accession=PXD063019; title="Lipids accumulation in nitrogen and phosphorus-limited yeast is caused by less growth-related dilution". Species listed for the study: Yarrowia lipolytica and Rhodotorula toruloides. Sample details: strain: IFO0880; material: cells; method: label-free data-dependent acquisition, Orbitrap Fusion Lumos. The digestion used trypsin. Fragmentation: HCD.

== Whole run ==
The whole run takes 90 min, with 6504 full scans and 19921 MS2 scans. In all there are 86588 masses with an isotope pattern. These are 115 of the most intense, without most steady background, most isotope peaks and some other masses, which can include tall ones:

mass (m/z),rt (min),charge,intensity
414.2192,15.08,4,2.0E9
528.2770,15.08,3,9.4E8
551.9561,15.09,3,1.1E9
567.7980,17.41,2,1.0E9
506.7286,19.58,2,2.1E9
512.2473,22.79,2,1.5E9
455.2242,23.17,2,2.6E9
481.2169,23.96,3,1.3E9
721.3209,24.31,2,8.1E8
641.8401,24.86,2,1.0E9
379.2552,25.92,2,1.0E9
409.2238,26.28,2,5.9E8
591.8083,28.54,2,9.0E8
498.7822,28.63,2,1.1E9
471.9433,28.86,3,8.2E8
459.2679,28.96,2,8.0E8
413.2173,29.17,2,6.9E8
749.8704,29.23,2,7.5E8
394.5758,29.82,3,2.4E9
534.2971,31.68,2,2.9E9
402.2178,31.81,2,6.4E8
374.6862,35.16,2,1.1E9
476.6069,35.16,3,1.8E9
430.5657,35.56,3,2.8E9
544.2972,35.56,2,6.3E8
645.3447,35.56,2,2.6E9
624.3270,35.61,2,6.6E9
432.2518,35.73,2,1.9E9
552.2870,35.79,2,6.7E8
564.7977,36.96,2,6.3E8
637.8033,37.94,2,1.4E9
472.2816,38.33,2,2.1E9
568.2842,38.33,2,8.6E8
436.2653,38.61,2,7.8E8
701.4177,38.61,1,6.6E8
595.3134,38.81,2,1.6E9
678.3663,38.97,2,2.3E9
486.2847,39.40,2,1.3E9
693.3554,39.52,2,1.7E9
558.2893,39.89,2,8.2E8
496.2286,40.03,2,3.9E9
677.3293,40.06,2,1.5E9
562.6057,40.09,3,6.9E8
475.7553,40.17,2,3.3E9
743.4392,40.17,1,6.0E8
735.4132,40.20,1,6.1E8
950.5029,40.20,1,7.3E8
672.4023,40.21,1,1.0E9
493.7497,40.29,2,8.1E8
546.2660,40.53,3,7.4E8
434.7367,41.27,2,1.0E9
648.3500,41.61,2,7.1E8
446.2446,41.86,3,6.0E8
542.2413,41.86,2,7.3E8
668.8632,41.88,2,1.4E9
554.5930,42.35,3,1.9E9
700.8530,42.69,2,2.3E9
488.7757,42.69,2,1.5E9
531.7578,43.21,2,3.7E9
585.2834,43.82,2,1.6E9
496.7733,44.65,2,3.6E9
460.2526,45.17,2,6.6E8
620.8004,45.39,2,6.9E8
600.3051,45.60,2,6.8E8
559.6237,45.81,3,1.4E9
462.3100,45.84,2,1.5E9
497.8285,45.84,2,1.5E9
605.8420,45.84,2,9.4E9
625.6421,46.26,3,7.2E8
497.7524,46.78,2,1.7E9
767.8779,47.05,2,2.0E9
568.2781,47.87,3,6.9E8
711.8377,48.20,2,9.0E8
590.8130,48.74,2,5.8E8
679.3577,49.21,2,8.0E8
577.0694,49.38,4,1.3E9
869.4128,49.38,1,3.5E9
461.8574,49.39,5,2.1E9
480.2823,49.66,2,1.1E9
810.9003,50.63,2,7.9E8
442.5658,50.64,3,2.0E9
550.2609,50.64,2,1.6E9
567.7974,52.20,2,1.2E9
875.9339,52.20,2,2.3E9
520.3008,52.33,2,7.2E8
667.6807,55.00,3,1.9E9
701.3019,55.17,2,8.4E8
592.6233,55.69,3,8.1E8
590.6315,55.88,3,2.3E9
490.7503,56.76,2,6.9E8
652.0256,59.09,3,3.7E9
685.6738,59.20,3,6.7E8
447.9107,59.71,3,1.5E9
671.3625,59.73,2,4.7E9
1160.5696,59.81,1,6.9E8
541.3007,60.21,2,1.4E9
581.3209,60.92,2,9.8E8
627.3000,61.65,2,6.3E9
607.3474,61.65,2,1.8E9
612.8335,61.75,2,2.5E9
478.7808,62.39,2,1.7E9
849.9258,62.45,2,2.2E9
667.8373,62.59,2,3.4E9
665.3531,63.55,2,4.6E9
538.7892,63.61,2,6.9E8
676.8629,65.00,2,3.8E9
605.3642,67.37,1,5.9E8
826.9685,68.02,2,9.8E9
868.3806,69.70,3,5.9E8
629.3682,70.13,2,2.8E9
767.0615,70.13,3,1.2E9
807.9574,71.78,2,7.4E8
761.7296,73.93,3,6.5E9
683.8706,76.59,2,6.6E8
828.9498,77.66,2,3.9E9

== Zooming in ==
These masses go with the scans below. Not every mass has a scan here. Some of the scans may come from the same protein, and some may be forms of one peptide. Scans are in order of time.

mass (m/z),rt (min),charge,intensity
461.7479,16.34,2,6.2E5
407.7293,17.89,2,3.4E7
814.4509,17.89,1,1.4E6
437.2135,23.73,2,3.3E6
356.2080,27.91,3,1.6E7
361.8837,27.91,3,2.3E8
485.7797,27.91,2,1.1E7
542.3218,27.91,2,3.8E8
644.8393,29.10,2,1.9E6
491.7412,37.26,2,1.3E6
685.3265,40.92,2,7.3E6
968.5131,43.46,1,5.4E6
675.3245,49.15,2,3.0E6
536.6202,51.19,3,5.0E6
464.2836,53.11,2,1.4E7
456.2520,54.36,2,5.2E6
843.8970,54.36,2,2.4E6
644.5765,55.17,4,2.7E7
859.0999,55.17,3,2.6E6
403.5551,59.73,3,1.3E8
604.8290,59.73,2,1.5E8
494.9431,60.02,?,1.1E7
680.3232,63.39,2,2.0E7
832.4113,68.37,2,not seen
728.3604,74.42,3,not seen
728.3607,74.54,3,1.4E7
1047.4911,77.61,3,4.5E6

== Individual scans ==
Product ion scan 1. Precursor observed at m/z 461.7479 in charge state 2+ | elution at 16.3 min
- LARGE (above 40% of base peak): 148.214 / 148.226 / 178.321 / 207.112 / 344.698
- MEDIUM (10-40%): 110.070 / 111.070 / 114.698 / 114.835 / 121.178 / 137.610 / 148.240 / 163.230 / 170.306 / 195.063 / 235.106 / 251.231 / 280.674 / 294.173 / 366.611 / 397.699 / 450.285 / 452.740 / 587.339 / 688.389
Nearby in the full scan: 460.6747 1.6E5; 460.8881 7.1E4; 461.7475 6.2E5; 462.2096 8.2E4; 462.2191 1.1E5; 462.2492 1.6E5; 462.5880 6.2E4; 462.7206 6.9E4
Candidate sequences:
  SFTHFRK - low
Peaks accounted for: immonium H (110.070), a2 (207.112), b2 (235.106), y4++ (294.173), y5++ (344.698), y3 (450.285), precursor-H2O++ (452.740), y4 (587.339), y5 (688.389)

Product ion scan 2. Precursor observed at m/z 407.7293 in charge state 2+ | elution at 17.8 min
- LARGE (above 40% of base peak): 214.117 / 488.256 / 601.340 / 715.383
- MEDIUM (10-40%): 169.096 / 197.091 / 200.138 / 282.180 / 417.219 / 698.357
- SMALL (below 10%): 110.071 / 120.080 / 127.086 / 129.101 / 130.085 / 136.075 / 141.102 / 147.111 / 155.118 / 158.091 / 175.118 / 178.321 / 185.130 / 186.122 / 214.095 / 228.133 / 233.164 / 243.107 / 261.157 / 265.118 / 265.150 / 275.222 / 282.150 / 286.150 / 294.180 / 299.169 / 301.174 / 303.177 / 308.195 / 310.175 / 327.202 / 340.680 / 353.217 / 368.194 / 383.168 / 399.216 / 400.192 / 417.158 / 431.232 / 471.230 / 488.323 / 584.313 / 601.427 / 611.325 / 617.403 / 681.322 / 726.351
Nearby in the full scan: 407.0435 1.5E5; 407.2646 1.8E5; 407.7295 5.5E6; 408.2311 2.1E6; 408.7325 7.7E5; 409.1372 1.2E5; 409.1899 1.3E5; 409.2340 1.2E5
Candidate sequences:
  VNIANQR - very high
Peaks accounted for: y1-NH3 (158.091), y1 (175.118), internal IA (185.130), a2 (186.122), b2-NH3 (197.091), internal NI-CO (200.138), b2 (214.117), internal NI (228.133), internal NQ (243.107), y2-NH3 (286.150), internal NIA (299.169), y5++ (301.174), y2 (303.177), b3-NH3 (310.175), b3 (327.202), precursor-NH3++ (399.216), y3-NH3 (400.192), y3 (417.219), y4-NH3 (471.230), y4 (488.256), y5-NH3 (584.313), y5 (601.340), y6-NH3 (698.357), y6 (715.383)

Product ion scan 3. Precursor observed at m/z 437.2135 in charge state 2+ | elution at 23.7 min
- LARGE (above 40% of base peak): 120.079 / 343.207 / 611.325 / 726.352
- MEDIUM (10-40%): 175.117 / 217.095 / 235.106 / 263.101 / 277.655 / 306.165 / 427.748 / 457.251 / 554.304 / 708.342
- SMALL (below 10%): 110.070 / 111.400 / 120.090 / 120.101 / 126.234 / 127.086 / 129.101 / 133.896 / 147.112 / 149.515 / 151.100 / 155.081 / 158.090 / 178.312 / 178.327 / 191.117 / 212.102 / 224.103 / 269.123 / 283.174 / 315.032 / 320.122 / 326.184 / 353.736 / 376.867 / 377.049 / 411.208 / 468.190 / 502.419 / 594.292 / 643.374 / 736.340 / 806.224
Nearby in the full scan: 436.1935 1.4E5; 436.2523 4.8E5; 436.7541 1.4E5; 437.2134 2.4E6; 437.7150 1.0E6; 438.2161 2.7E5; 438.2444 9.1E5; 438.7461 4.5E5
Candidate sequences:
  FDGPNPAR - very high
Peaks accounted for: immonium F (120.079), internal GP-CO (127.086), internal GP (155.081), y1-NH3 (158.090), y1 (175.117), internal PN (212.102), a2 (235.106), b2 (263.101), internal GPN (269.123), y5++ (277.655), y6++ (306.165), b3 (320.122), y3-NH3 (326.184), y3 (343.207), y4 (457.251), y5 (554.304), y6-NH3 (594.292), y6 (611.325), y7-H2O (708.342), y7 (726.352)

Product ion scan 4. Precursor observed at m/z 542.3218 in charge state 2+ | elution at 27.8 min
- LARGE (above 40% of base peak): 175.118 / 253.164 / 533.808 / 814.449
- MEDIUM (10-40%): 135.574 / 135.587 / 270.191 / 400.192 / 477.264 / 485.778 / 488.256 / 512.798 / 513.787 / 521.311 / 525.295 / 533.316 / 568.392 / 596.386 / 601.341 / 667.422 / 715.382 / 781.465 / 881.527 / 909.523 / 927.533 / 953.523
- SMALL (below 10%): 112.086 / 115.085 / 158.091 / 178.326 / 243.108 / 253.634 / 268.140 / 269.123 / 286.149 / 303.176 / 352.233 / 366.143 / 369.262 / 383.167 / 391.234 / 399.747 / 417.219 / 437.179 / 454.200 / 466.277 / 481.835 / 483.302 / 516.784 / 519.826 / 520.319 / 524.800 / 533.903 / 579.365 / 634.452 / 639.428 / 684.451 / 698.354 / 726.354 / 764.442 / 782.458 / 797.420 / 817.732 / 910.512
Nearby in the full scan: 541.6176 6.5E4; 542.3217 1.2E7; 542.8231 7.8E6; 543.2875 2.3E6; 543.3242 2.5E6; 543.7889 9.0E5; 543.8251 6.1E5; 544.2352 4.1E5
Relative to scan 2, the neutral mass is about 269.19 Da heavier. Shared peaks include that scan's y1, y2, y3, y4, y5 and y6. Moved by the same mass: scan 2's b2 to 483.302 (b4 here), b3 to 596.386 (b5 here).
Candidate sequences:
  IRVNIANQR - very high
Peaks accounted for: immonium R-NH3 (112.086), y1-NH3 (158.091), y1 (175.118), internal NQ (243.108), b2-NH3 (253.164), b2 (270.191), y2-NH3 (286.149), y2 (303.176), b3-NH3 (352.233), b3 (369.262), b7++ (391.234), y3-NH3 (400.192), y3 (417.219), b4-NH3 (466.277), y8-NH3++ (477.264), b4 (483.302), y8++ (485.778), y4 (488.256), precursor-H2O++ (533.316), precursor-NH3++ (533.808), a5 (568.392), b5-NH3 (579.365), b5 (596.386), y5 (601.341), a6 (639.428), b6 (667.422), y6-NH3 (698.354), y6 (715.382), b7-NH3 (764.442), b7 (781.465), y7-NH3 (797.420), y7 (814.449), a8 (881.527), b8 (909.523), y8-NH3 (953.523)

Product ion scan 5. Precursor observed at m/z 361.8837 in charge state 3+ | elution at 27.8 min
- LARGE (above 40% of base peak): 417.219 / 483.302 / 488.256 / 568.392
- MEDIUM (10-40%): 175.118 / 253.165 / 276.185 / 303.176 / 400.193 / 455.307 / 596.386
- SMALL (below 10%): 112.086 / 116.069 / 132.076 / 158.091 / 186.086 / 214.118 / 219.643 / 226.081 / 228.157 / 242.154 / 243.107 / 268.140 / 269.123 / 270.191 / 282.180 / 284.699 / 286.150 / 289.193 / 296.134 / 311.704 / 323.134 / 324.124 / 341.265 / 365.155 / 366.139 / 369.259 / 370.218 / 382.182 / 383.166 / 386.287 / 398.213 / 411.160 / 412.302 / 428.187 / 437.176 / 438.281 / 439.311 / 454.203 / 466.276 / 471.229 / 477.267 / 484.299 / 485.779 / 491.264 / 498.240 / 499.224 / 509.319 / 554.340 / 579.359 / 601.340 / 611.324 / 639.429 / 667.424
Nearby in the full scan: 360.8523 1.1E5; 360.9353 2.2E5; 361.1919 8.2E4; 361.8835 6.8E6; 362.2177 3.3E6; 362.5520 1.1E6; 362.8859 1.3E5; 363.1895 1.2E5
The same neutral mass as scan 4, in a different charge state and at about the same time. Shared peaks include scan 4's b5, b6, y1, y2, y3, y4, y5 and y8++.
Candidate sequences:
  IRVNIANQR - very high
Peaks accounted for: immonium R-NH3 (112.086), y1-NH3 (158.091), y1 (175.118), internal AN (186.086), internal VN (214.118), b4++ (242.154), internal NQ (243.107), b2-NH3 (253.165), b2 (270.191), y2-NH3 (286.150), y2 (303.176), a3 (341.265), b3 (369.259), internal RVN (370.218), y3-NH3 (400.193), y3 (417.219), a4 (455.307), b4-NH3 (466.276), y4-NH3 (471.229), y8-NH3++ (477.267), b4 (483.302), y8++ (485.779), y4 (488.256), a5 (568.392), b5-NH3 (579.359), b5 (596.386), y5 (601.340), a6 (639.429), b6 (667.424)

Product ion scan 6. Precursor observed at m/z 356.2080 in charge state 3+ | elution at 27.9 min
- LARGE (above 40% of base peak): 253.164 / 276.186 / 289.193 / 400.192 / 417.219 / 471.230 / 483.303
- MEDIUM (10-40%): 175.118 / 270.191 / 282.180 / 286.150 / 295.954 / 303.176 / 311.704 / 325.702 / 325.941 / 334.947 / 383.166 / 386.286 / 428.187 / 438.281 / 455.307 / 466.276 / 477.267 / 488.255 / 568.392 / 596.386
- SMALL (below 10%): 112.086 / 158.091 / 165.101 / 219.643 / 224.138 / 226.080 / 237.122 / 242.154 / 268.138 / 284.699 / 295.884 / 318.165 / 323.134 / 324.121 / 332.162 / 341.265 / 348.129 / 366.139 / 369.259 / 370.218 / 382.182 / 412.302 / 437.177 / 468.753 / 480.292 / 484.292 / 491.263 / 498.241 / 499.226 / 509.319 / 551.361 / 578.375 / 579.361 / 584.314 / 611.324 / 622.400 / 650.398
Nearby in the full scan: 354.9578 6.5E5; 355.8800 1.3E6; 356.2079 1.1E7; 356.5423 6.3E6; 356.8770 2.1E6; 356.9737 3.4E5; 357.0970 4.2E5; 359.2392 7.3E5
Candidate sequences: no confident match

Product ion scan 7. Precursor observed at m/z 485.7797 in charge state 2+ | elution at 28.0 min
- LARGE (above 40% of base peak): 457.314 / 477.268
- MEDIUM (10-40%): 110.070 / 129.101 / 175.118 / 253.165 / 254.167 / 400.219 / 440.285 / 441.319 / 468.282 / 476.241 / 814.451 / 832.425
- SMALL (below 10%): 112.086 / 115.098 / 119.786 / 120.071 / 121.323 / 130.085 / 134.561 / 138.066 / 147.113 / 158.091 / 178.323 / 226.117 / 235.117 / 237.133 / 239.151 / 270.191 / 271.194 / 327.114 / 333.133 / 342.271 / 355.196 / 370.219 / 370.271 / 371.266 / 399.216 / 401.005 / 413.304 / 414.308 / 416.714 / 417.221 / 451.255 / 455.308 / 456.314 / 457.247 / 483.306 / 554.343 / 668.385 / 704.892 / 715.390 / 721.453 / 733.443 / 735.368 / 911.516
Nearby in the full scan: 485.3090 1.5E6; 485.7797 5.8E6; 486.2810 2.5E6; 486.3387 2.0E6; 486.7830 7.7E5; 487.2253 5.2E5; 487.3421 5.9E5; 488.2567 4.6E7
Against scan 4, the neutral mass is about 113.08 Da lighter. The two peak together, so the shorter may have broken off the longer in the ion source. Recurring here: that scan's y1, y3, y6 and y7. Moved by the same mass: scan 4's b4 to 370.219 (b3 here), b5 to 483.306 (b4 here), b6 to 554.343 (b5 here), b7 to 668.385 (b6 here).
Candidate sequences:
  RVNIANQR - very high
Peaks accounted for: immonium R-NH3 (112.086), y1-NH3 (158.091), y1 (175.118), b2-NH3 (239.151), b3 (370.219), y7-NH3++ (399.216), y3 (417.221), a4 (455.308), precursor-NH3++ (477.268), b4 (483.306), b5 (554.343), b6 (668.385), y6 (715.390), y7 (814.451)

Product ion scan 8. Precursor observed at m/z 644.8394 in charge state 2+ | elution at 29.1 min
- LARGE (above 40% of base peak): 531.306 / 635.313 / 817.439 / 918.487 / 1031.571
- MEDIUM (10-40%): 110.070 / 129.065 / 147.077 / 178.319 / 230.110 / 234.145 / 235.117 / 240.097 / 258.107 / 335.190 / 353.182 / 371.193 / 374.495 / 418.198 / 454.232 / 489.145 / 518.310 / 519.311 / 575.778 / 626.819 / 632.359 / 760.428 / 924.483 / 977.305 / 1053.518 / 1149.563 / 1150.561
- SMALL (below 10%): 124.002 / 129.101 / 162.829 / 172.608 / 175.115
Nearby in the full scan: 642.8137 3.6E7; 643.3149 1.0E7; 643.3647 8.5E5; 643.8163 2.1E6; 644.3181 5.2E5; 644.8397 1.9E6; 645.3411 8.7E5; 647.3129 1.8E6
Candidate sequences:
  EQLTGQTPVTSK - very high
Peaks accounted for: y1-H2O (129.101), a2 (230.110), y2 (234.145), b2-H2O (240.097), b2 (258.107), y3 (335.190), b3-H2O (353.182), b3 (371.193), b4-H2O (454.232), y5 (531.306), y6 (632.359), y7 (760.428), y8 (817.439), y9 (918.487), y10 (1031.571)

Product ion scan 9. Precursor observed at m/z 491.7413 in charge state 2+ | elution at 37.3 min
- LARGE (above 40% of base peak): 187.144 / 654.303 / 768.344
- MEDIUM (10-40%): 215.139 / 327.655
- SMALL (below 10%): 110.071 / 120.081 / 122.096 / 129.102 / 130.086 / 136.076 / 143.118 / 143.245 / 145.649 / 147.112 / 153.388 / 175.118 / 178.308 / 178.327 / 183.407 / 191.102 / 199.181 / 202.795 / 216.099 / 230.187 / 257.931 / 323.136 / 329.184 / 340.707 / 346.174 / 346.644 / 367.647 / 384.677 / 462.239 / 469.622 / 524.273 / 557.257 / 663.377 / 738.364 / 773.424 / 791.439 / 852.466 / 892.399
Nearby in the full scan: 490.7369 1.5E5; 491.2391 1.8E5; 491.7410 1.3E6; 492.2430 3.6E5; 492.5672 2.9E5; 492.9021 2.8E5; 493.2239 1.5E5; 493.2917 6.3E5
Candidate sequences:
  TINPC(+125.05)GPR - very high
Peaks accounted for: y1 (175.118), a2 (187.144), b2 (215.139), y5++ (327.655), b3 (329.184), y6++ (384.677), y4 (557.257), b5 (654.303), y6 (768.344)

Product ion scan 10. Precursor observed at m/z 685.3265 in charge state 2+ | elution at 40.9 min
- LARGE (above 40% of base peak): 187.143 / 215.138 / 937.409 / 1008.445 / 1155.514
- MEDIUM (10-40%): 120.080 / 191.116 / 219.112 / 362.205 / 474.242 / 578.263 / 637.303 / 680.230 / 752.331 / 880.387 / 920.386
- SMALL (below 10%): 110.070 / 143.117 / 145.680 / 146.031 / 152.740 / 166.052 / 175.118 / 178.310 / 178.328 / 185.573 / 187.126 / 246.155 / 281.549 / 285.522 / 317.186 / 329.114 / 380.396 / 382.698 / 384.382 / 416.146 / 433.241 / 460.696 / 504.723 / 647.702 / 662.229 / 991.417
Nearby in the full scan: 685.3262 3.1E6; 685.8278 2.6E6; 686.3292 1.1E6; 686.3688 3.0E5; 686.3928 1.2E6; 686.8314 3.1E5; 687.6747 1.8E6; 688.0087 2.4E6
Candidate sequences:
  TLFAGQDYNNAR - very high
Peaks accounted for: immonium F (120.080), y1 (175.118), a2 (187.143), internal FA-CO (191.116), b2 (215.138), internal FA (219.112), y2 (246.155), b3 (362.205), b4 (433.241), y8-NH3++ (460.696), y4 (474.242), y9++ (504.723), y10++ (578.263), y5 (637.303), y6 (752.331), y7 (880.387), y8-NH3 (920.386), y8 (937.409), y9-NH3 (991.417), y9 (1008.445), y10 (1155.514)

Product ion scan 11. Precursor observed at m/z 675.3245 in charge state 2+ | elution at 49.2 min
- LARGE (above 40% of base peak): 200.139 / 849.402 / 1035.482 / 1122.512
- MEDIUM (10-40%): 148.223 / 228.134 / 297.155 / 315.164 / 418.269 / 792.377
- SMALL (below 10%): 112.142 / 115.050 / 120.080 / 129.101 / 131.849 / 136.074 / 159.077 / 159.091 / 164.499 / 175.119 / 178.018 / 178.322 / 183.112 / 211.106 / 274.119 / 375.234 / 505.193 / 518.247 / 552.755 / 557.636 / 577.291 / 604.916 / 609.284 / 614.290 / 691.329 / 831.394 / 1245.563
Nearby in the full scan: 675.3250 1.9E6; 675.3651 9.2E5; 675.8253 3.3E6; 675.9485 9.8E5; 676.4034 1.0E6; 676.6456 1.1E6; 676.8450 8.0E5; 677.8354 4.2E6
Candidate sequences:
  NLSWGTNSDSLR - very high
Peaks accounted for: internal GT (159.077), immonium W (159.091), y1 (175.119), a2 (200.139), b2-NH3 (211.106), b2 (228.134), internal SW (274.119), b3-H2O (297.155), b3 (315.164), y3 (375.234), y9++ (518.247), y10-H2O++ (552.755), y5 (577.291), y6 (691.329), y7 (792.377), y8-H2O (831.394), y8 (849.402), y9 (1035.482), y10 (1122.512)

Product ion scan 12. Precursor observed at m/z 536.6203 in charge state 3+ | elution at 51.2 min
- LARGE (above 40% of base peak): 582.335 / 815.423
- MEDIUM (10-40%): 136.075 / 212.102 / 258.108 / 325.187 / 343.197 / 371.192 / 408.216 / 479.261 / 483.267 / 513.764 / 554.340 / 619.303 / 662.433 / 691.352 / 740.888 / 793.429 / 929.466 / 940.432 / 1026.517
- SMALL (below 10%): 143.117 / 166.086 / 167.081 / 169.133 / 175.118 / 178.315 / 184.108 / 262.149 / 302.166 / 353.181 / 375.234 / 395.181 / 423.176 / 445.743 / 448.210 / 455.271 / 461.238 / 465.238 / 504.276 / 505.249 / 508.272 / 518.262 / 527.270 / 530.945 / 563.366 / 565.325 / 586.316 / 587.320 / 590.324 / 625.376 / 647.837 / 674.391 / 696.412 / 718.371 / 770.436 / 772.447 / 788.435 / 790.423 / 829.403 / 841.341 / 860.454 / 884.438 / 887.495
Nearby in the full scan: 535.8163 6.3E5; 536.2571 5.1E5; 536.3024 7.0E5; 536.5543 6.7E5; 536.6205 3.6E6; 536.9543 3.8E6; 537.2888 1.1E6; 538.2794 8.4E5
Candidate sequences:
  RAPSAVPNPVDELSR - very high
Peaks accounted for: y1 (175.118), internal PN-CO (184.108), internal PN (212.102), y2 (262.149), y3 (375.234), y7++ (408.216), b9++ (445.743), a5 (455.271), y8++ (465.238), b5 (483.267), y4 (504.276), y9-NH3++ (505.249), y9++ (513.764), precursor-NH3+++ (530.945), a6 (554.340), b6 (582.335), y5 (619.303), y6 (718.371), b8 (793.429), y7 (815.423), y8 (929.466), y9 (1026.517)

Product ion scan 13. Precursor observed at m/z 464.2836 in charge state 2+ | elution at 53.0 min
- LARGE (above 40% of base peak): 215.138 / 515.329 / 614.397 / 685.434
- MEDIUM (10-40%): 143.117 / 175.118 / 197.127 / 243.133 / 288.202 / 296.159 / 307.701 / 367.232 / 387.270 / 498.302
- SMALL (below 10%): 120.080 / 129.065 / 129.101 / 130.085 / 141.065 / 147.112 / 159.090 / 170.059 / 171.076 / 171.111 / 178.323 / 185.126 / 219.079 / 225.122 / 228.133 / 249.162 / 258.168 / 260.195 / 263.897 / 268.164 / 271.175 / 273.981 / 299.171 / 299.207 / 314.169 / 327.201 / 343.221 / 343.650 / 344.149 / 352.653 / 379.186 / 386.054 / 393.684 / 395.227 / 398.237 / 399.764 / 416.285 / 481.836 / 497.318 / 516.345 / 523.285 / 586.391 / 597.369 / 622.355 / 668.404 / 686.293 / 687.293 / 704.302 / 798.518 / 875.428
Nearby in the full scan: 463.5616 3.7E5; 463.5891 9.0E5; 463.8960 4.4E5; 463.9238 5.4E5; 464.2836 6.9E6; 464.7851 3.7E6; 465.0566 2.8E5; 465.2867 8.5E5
Candidate sequences:
  ELAVQVLR - very high
Peaks accounted for: internal AV-CO (143.117), internal AV (171.111), y1 (175.118), internal LA (185.126), a2 (215.138), b2-H2O (225.122), internal VQ (228.133), b2 (243.133), y4++ (258.168), y2-NH3 (271.175), y2 (288.202), b3-H2O (296.159), internal AVQ (299.171), y5++ (307.701), b3 (314.169), internal VQV (327.201), y6++ (343.221), y3 (387.270), b4-H2O (395.227), internal AVQV (398.237), y7++ (399.764), y4-H2O (497.318), y4-NH3 (498.302), y4 (515.329), b5-H2O (523.285), y5-NH3 (597.369), y5 (614.397), b6-H2O (622.355), y6-NH3 (668.404), y6 (685.434), y7 (798.518)

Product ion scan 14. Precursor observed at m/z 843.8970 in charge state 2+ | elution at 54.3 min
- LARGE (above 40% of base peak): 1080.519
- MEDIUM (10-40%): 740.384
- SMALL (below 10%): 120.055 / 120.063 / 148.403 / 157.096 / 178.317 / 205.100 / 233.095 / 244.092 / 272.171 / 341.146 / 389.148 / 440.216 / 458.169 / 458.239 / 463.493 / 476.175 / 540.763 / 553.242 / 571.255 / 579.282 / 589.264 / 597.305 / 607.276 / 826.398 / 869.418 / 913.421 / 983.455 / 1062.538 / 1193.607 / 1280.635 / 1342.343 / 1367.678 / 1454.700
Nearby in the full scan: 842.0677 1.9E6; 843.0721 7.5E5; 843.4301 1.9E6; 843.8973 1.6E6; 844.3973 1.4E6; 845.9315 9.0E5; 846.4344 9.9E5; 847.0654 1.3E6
Candidate sequences:
  TMSSSLPNEPNAWPR - very high
Peaks accounted for: a2 (205.100), b2 (233.095), internal NE (244.092), y2 (272.171), internal PNE (341.146), b4-H2O (389.148), b5-H2O (476.175), y9++ (540.763), a6 (579.282), b6-H2O (589.264), y10++ (597.305), b6 (607.276), y6 (740.384), y7 (869.418), y9 (1080.519), y10 (1193.607), y11 (1280.635), y12 (1367.678), y13 (1454.700)

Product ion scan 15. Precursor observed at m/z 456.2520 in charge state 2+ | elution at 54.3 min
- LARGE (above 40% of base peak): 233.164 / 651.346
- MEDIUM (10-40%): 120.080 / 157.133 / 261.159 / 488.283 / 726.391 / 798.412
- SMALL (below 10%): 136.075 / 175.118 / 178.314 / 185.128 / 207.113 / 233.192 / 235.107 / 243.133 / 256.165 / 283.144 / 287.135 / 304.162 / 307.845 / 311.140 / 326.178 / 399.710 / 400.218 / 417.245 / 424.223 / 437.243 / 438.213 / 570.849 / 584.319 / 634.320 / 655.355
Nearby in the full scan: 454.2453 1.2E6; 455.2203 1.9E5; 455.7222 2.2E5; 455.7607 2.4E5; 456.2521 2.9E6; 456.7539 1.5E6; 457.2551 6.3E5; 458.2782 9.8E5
Candidate sequences:
  LFYALER - very high
Peaks accounted for: immonium F (120.080), immonium Y (136.075), internal AL-CO (157.133), y1 (175.118), internal AL (185.128), internal YA-CO (207.113), a2 (233.164), internal YA (235.107), internal LE (243.133), b2 (261.159), internal FY-CO (283.144), y2-NH3 (287.135), y2 (304.162), internal FY (311.140), y5++ (326.178), y6++ (399.710), y3-NH3 (400.218), y3 (417.245), b3 (424.223), y4 (488.283), y5-NH3 (634.320), y5 (651.346), y6 (798.412)

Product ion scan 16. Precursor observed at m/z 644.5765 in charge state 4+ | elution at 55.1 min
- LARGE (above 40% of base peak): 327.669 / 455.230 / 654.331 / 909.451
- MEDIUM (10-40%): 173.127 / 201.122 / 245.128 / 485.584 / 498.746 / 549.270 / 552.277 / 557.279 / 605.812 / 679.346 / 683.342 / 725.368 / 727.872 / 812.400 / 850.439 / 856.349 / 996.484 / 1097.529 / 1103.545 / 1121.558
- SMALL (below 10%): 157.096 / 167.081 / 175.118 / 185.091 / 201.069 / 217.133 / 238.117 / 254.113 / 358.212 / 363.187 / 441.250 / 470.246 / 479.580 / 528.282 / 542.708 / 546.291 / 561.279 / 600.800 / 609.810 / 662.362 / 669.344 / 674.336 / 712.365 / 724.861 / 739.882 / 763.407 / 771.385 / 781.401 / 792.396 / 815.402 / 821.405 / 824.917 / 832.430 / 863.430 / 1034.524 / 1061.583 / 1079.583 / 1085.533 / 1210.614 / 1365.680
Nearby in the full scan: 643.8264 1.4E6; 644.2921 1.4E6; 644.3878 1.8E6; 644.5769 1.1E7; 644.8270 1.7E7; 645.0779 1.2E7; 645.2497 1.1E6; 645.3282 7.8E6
Candidate sequences:
  ISNPLHTSPSSPFLTSPSAPSASHR - very high
Peaks accounted for: internal SP-CO (157.096), internal SP-H2O (167.081), a2 (173.127), y1 (175.118), internal SP (185.091), b2 (201.122), internal PF-CO (217.133), internal PF (245.128), y6++ (327.669), internal PFL (358.212), y7++ (363.187), y9++ (455.230), y4 (470.246), y14+++ (485.584), y10++ (498.746), internal PFLTS (546.291), y11++ (549.270), b11-H2O++ (552.277), y5 (557.279), b11++ (561.279), b12-H2O++ (600.800), y12++ (605.812), b12++ (609.810), y6 (654.331), b6 (662.362), b13-H2O++ (674.336), y13++ (679.346), b13++ (683.342), y7 (725.368), y14++ (727.872), b14++ (739.882), b7 (763.407), y15++ (771.385), b15-H2O++ (781.401), y23+++ (792.396), y8 (812.400), y24+++ (821.405), b16-H2O++ (824.917), b8-H2O (832.430), b8 (850.439), y17++ (863.430), y9 (909.451), y10 (996.484), b10 (1034.524), y11 (1097.529), b11-H2O (1103.545), b11 (1121.558), y12 (1210.614), b13 (1365.680)

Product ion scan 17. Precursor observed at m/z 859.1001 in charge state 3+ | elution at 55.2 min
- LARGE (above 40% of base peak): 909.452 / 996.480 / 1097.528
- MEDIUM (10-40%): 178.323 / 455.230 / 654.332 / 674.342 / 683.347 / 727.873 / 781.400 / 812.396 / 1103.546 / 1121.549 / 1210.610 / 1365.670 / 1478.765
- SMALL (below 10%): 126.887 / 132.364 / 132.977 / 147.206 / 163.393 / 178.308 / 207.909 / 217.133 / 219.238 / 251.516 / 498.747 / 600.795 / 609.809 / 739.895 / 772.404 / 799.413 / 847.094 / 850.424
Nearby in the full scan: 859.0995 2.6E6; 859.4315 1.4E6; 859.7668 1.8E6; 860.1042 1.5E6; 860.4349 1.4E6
Same neutral mass as scan 16, in a different charge state and at about the same time. The peaks in common include that scan's y8, y9, y9++, y10, y10++, y11, y12 and y14++.
Candidate sequences:
  ISNPLHTSPSSPFLTSPSAPSASHR - high
Peaks accounted for: y9++ (455.230), y10++ (498.747), b12-H2O++ (600.795), b12++ (609.809), y6 (654.332), b13-H2O++ (674.342), b13++ (683.347), y14++ (727.873), b14++ (739.895), b15-H2O++ (781.400), y8 (812.396), y9 (909.452), y10 (996.480), y11 (1097.528), b11-H2O (1103.546), b11 (1121.549), y12 (1210.610), b13 (1365.670), b14 (1478.765)

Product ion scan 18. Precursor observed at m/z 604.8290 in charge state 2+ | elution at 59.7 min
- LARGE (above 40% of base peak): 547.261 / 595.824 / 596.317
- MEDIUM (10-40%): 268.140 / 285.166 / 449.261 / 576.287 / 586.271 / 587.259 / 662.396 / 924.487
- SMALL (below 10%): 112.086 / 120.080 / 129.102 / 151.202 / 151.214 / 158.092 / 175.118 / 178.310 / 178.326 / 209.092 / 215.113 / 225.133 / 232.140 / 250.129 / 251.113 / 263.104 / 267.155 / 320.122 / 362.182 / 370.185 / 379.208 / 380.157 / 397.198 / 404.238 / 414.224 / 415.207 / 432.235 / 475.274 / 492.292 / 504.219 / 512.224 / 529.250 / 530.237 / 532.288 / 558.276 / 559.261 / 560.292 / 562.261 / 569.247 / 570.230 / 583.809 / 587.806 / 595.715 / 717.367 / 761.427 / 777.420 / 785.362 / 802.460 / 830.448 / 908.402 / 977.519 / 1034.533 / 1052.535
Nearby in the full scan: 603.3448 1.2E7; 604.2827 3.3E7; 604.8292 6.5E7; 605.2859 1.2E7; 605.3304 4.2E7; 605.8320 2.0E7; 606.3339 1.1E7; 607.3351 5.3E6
Candidate sequences:
  QRFDGILFGR - very high
Peaks accounted for: immonium R-NH3 (112.086), immonium F (120.080), y1-NH3 (158.092), y1 (175.118), y2-NH3 (215.113), y2 (232.140), internal FD (263.104), b2-H2O (267.155), b2-NH3 (268.140), b2 (285.166), internal FDG (320.122), y3-NH3 (362.182), y3 (379.208), a3 (404.238), b3-H2O (414.224), b3-NH3 (415.207), b3 (432.235), y4 (492.292), b4-H2O (529.250), b4-NH3 (530.237), y9-NH3++ (532.288), b4 (547.261), b5-H2O (586.271), b5-NH3 (587.259), precursor-H2O++ (595.824), precursor-NH3++ (596.317), y6 (662.396), b6 (717.367), y7 (777.420), a7 (802.460), b7 (830.448), y8 (924.487), b8 (977.519), b9 (1034.533)

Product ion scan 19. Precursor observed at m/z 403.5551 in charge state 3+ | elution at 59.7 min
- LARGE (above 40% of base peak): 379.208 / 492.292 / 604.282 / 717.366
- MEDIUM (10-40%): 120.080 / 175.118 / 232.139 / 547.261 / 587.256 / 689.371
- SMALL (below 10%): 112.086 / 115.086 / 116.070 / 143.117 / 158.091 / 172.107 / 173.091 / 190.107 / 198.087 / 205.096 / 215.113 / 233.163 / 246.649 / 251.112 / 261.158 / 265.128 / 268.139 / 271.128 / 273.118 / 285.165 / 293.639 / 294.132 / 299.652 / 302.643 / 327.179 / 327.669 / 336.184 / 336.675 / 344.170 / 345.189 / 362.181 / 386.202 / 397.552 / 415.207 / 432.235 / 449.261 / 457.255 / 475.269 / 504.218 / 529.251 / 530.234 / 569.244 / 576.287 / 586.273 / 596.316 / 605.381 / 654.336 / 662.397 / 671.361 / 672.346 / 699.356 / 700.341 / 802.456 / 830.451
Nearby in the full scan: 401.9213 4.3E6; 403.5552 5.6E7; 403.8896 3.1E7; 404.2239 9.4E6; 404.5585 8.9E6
Same neutral mass as scan 18, at another charge and at about the same time. Shared peaks include scan 18's b4, b6, b7, y1, y2, y3, y4 and y6.
Candidate sequences:
  QRFDGILFGR - very high
Peaks accounted for: immonium R-NH3 (112.086), immonium F (120.080), y1-NH3 (158.091), y1 (175.118), y3++ (190.107), internal FG (205.096), y2-NH3 (215.113), y2 (232.139), internal LF-CO (233.163), y4++ (246.649), internal LF (261.158), b4-H2O++ (265.128), b2-NH3 (268.139), b2 (285.165), b5-H2O++ (293.639), b5-NH3++ (294.132), b5++ (302.643), y3-NH3 (362.181), y3 (379.208), precursor-H2O+++ (397.552), b3-NH3 (415.207), b3 (432.235), y4-NH3 (475.269), y4 (492.292), b4-H2O (529.251), b4-NH3 (530.234), b4 (547.261), a5 (576.287), b5-H2O (586.273), b5-NH3 (587.256), b5 (604.282), y5 (605.381), y6 (662.397), a6 (689.371), b6-H2O (699.356), b6-NH3 (700.341), b6 (717.366), a7 (802.456), b7 (830.451)

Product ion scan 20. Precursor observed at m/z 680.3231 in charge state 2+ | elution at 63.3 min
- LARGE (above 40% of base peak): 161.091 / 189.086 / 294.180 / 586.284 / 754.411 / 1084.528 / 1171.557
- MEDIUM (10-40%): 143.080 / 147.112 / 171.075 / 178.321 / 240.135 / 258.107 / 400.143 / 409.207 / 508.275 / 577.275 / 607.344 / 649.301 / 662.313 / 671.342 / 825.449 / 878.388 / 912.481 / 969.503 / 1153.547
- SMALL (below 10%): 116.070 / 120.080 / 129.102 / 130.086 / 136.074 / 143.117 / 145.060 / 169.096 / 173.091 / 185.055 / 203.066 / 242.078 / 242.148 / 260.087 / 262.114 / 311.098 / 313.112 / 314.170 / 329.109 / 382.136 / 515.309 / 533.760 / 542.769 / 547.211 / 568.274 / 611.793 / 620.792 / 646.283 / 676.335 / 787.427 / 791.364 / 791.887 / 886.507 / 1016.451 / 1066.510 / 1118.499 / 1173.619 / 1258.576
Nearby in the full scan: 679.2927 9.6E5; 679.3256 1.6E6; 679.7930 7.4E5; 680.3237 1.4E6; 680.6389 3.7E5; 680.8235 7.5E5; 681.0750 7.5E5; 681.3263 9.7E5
Candidate sequences:
  TSSN(+0.98)GSAFVVDFK - very high
Peaks accounted for: immonium F (120.080), y1-H2O (129.102), y1-NH3 (130.086), internal GS (145.060), y1 (147.112), a2 (161.091), b2-H2O (171.075), internal SN(+0.98)-H2O (185.055), b2 (189.086), internal SN(+0.98) (203.066), internal SN(+0.98)G-H2O (242.078), b3-H2O (258.107), internal SN(+0.98)G (260.087), y2 (294.180), internal VVD (314.170), y3 (409.207), y4 (508.275), y10-H2O++ (533.760), y10++ (542.769), y11-H2O++ (577.275), y11++ (586.284), y5 (607.344), y12-H2O++ (620.792), y6 (754.411), y7 (825.449), y8 (912.481), y9 (969.503), y10-H2O (1066.510), y10 (1084.528), y11-H2O (1153.547), y11 (1171.557)

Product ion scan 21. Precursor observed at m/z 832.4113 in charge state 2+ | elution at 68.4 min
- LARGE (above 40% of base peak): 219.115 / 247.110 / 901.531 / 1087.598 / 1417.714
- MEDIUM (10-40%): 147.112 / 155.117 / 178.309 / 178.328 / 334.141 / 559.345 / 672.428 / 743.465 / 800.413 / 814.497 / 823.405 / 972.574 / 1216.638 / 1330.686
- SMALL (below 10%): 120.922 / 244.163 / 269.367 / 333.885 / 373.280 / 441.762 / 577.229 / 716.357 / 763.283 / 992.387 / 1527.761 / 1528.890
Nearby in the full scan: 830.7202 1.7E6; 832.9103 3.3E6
Candidate sequences:
  M(+15.99)VSNEDASAAIGELIK - very high
Peaks accounted for: y1 (147.112), a2 (219.115), b2 (247.110), b3 (334.141), y3 (373.280), y5 (559.345), b5 (577.229), y6 (672.428), y7 (743.465), b7 (763.283), precursor-CH4SO++ (800.413), y8 (814.497), precursor-H2O++ (823.405), y9 (901.531), y10 (972.574), b10 (992.387), y11 (1087.598), y12 (1216.638), y13 (1330.686), y14 (1417.714)

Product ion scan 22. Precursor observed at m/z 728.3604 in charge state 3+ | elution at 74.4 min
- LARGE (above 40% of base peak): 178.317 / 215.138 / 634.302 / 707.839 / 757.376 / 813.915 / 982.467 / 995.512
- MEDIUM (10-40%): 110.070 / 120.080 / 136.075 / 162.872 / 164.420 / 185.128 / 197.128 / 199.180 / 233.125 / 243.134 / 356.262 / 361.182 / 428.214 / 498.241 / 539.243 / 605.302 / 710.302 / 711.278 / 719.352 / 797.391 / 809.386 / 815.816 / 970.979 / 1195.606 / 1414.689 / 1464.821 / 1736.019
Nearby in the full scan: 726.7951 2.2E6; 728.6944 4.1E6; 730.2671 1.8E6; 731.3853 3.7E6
Candidate sequences:
  ELANELVFDGINADAIHADR - very high
Peaks accounted for: immonium H (110.070), immonium F (120.080), internal LA (185.128), a2 (215.138), b2 (243.134), y3 (361.182), b4 (428.214), y4 (498.241), b5-H2O (539.243), y12++ (634.302), y13++ (707.839), y14++ (757.376), y7 (797.391), y15++ (813.915), y18++ (970.979), y9 (982.467)

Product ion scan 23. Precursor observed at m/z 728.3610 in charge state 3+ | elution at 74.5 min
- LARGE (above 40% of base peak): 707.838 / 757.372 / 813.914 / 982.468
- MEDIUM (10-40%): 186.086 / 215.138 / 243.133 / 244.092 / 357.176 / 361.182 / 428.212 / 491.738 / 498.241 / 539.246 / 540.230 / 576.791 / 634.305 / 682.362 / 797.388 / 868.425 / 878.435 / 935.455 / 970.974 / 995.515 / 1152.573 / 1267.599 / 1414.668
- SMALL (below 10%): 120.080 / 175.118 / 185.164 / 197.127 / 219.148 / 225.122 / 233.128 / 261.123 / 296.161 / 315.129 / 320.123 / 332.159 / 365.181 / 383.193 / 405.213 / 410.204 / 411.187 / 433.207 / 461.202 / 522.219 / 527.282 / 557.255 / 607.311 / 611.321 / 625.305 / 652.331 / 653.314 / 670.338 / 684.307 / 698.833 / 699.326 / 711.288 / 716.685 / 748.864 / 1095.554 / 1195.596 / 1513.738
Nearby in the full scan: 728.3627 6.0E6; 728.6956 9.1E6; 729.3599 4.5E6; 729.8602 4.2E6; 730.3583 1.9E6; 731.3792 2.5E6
Same precursor as scan 22 and at about the same time. Recurring here: that scan's y4, y7, y9, y12++, y13++, y14++, y15++ and y18++.
Candidate sequences:
  ELANELVFDGINADAIHADR - very high
Peaks accounted for: immonium F (120.080), y1 (175.118), internal AN (186.086), a2 (215.138), b2-H2O (225.122), b2 (243.133), internal NE (244.092), b3-H2O (296.161), internal ANE (315.129), internal FDG (320.123), internal NEL (357.176), y3 (361.182), b4-H2O (410.204), b4-NH3 (411.187), b4 (428.212), internal FDGI (433.207), y9++ (491.738), y4 (498.241), b5-H2O (539.246), b5-NH3 (540.230), b5 (557.255), y11++ (576.791), y5 (611.321), y12-H2O++ (625.305), y12++ (634.305), b6-H2O (652.331), b6-NH3 (653.314), b6 (670.338), y6 (682.362), y13-H2O++ (698.833), y13-NH3++ (699.326), y13++ (707.838), y14-NH3++ (748.864), y14++ (757.372), y7 (797.388), y15++ (813.914), y8 (868.425), y16++ (878.435), y17++ (935.455), y18++ (970.974), y9 (982.468), y10 (1095.554), y11 (1152.573), y12 (1267.599), y13 (1414.668), y14 (1513.738)

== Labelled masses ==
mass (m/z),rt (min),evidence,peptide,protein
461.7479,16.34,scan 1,SFTHFRK (uncertain),"Cation-transporting P-type ATPase N-terminal domain-containing protein (A0A0K3CBM8), if the peptide is right"
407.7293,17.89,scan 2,VNIANQR,RRM domain-containing protein (A0A2T0A126)
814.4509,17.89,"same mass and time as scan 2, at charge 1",VNIANQR,RRM domain-containing protein (A0A2T0A126)
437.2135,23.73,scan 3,FDGPNPAR,Cation-transporting P-type ATPase N-terminal domain-containing protein (A0A0K3CBM8)
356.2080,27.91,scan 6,unknown,-
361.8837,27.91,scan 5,IRVNIANQR,RRM domain-containing protein (A0A2T0A126)
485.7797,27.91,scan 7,RVNIANQR,RRM domain-containing protein (A0A2T0A126)
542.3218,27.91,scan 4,IRVNIANQR,RRM domain-containing protein (A0A2T0A126)
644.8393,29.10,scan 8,EQLTGQTPVTSK,Ribosomal protein L5 domain-containing protein (A0A2T0A4C1)
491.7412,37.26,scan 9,TINPC(+125.05)GPR,"Glutamyl-tRNA(Gln) amidotransferase subunit A, mitochondrial (A0A0K3C7D5)"
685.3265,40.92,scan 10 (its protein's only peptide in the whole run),TLFAGQDYNNAR,Phospholipase (A0A2T0A4I3) (rests on one peptide)
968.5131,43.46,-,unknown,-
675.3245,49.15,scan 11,NLSWGTNSDSLR,RRM domain-containing protein (A0A2T0A126)
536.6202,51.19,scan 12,RAPSAVPNPVDELSR,Kinase (A0A0K3CR77)
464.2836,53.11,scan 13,ELAVQVLR,RNA helicase (A0A0K3CPJ3)
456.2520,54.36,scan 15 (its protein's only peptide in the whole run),LFYALER,BY PROTMAP: gi|472585803|gb|EMS23345.1| inosine/uridine-preferring nucleoside hydrolase [Rhodosporidium toruloides NP11] gi|647395803|emb|CDR37513.1| RHTO0S02e15830g1_1 [Rhodosporidium toruloides] (A0A0K3CDE1) (rests on one peptide)
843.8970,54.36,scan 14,TMSSSLPNEPNAWPR,Kinase (A0A0K3CR77)
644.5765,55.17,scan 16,ISNPLHTSPSSPFLTSPSAPSASHR,"Glutamyl-tRNA(Gln) amidotransferase subunit A, mitochondrial (A0A0K3C7D5)"
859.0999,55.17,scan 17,ISNPLHTSPSSPFLTSPSAPSASHR,"Glutamyl-tRNA(Gln) amidotransferase subunit A, mitochondrial (A0A0K3C7D5)"
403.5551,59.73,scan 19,QRFDGILFGR,Ribosomal protein L5 domain-containing protein (A0A2T0A4C1)
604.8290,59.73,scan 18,QRFDGILFGR,Ribosomal protein L5 domain-containing protein (A0A2T0A4C1)
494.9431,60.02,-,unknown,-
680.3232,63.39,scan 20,TSSN(+0.98)GSAFVVDFK,Short-chain dehydrogenase/reductase SDR family protein (A0A0K3CCB9)
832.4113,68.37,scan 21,M(+15.99)VSNEDASAAIGELIK,Short-chain dehydrogenase/reductase SDR family protein (A0A0K3CCB9)
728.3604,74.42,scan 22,ELANELVFDGINADAIHADR,RNA helicase (A0A0K3CPJ3)
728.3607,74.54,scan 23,ELANELVFDGINADAIHADR,RNA helicase (A0A0K3CPJ3)
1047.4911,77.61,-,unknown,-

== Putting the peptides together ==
- Scans 2, 4, 5, 7 and 11: 4 peptides of RRM domain-containing protein (AAT19DRAFT_9798, A0A2T0A126). These scans cover residues 9-20 and 75-83 of its 267 residues.
- Scans 8, 18 and 19: 2 peptides of Ribosomal protein L5 domain-containing protein (AAT19DRAFT_16754, A0A2T0A4C1). These scans cover residues 41-52 and 168-177 of its 177 residues.
- Scans 9, 16 and 17: 2 peptides of Glutamyl-tRNA(Gln) amidotransferase subunit A, mitochondrial (FGENESH: predicted gene_2.644, A0A0K3C7D5). These scans cover residues 125-132 and 414-438 of its 542 residues.
- Scans 12 and 14: 2 peptides of Kinase (FGENESH: predicted gene_11.63, A0A0K3CR77). These scans cover residues 638-652 and 1240-1254 of its 1455 residues.
- Scans 13, 22 and 23: 2 peptides of RNA helicase (FGENESH: predicted gene_15.40, A0A0K3CPJ3). These scans cover residues 210-217 and 443-462 of its 650 residues.
- Scans 20 and 21: 2 peptides of Short-chain dehydrogenase/reductase SDR family protein (FGENESH: predicted gene_1.637, A0A0K3CCB9). These scans cover residues 1-16 and 274-286 of its 340 residues.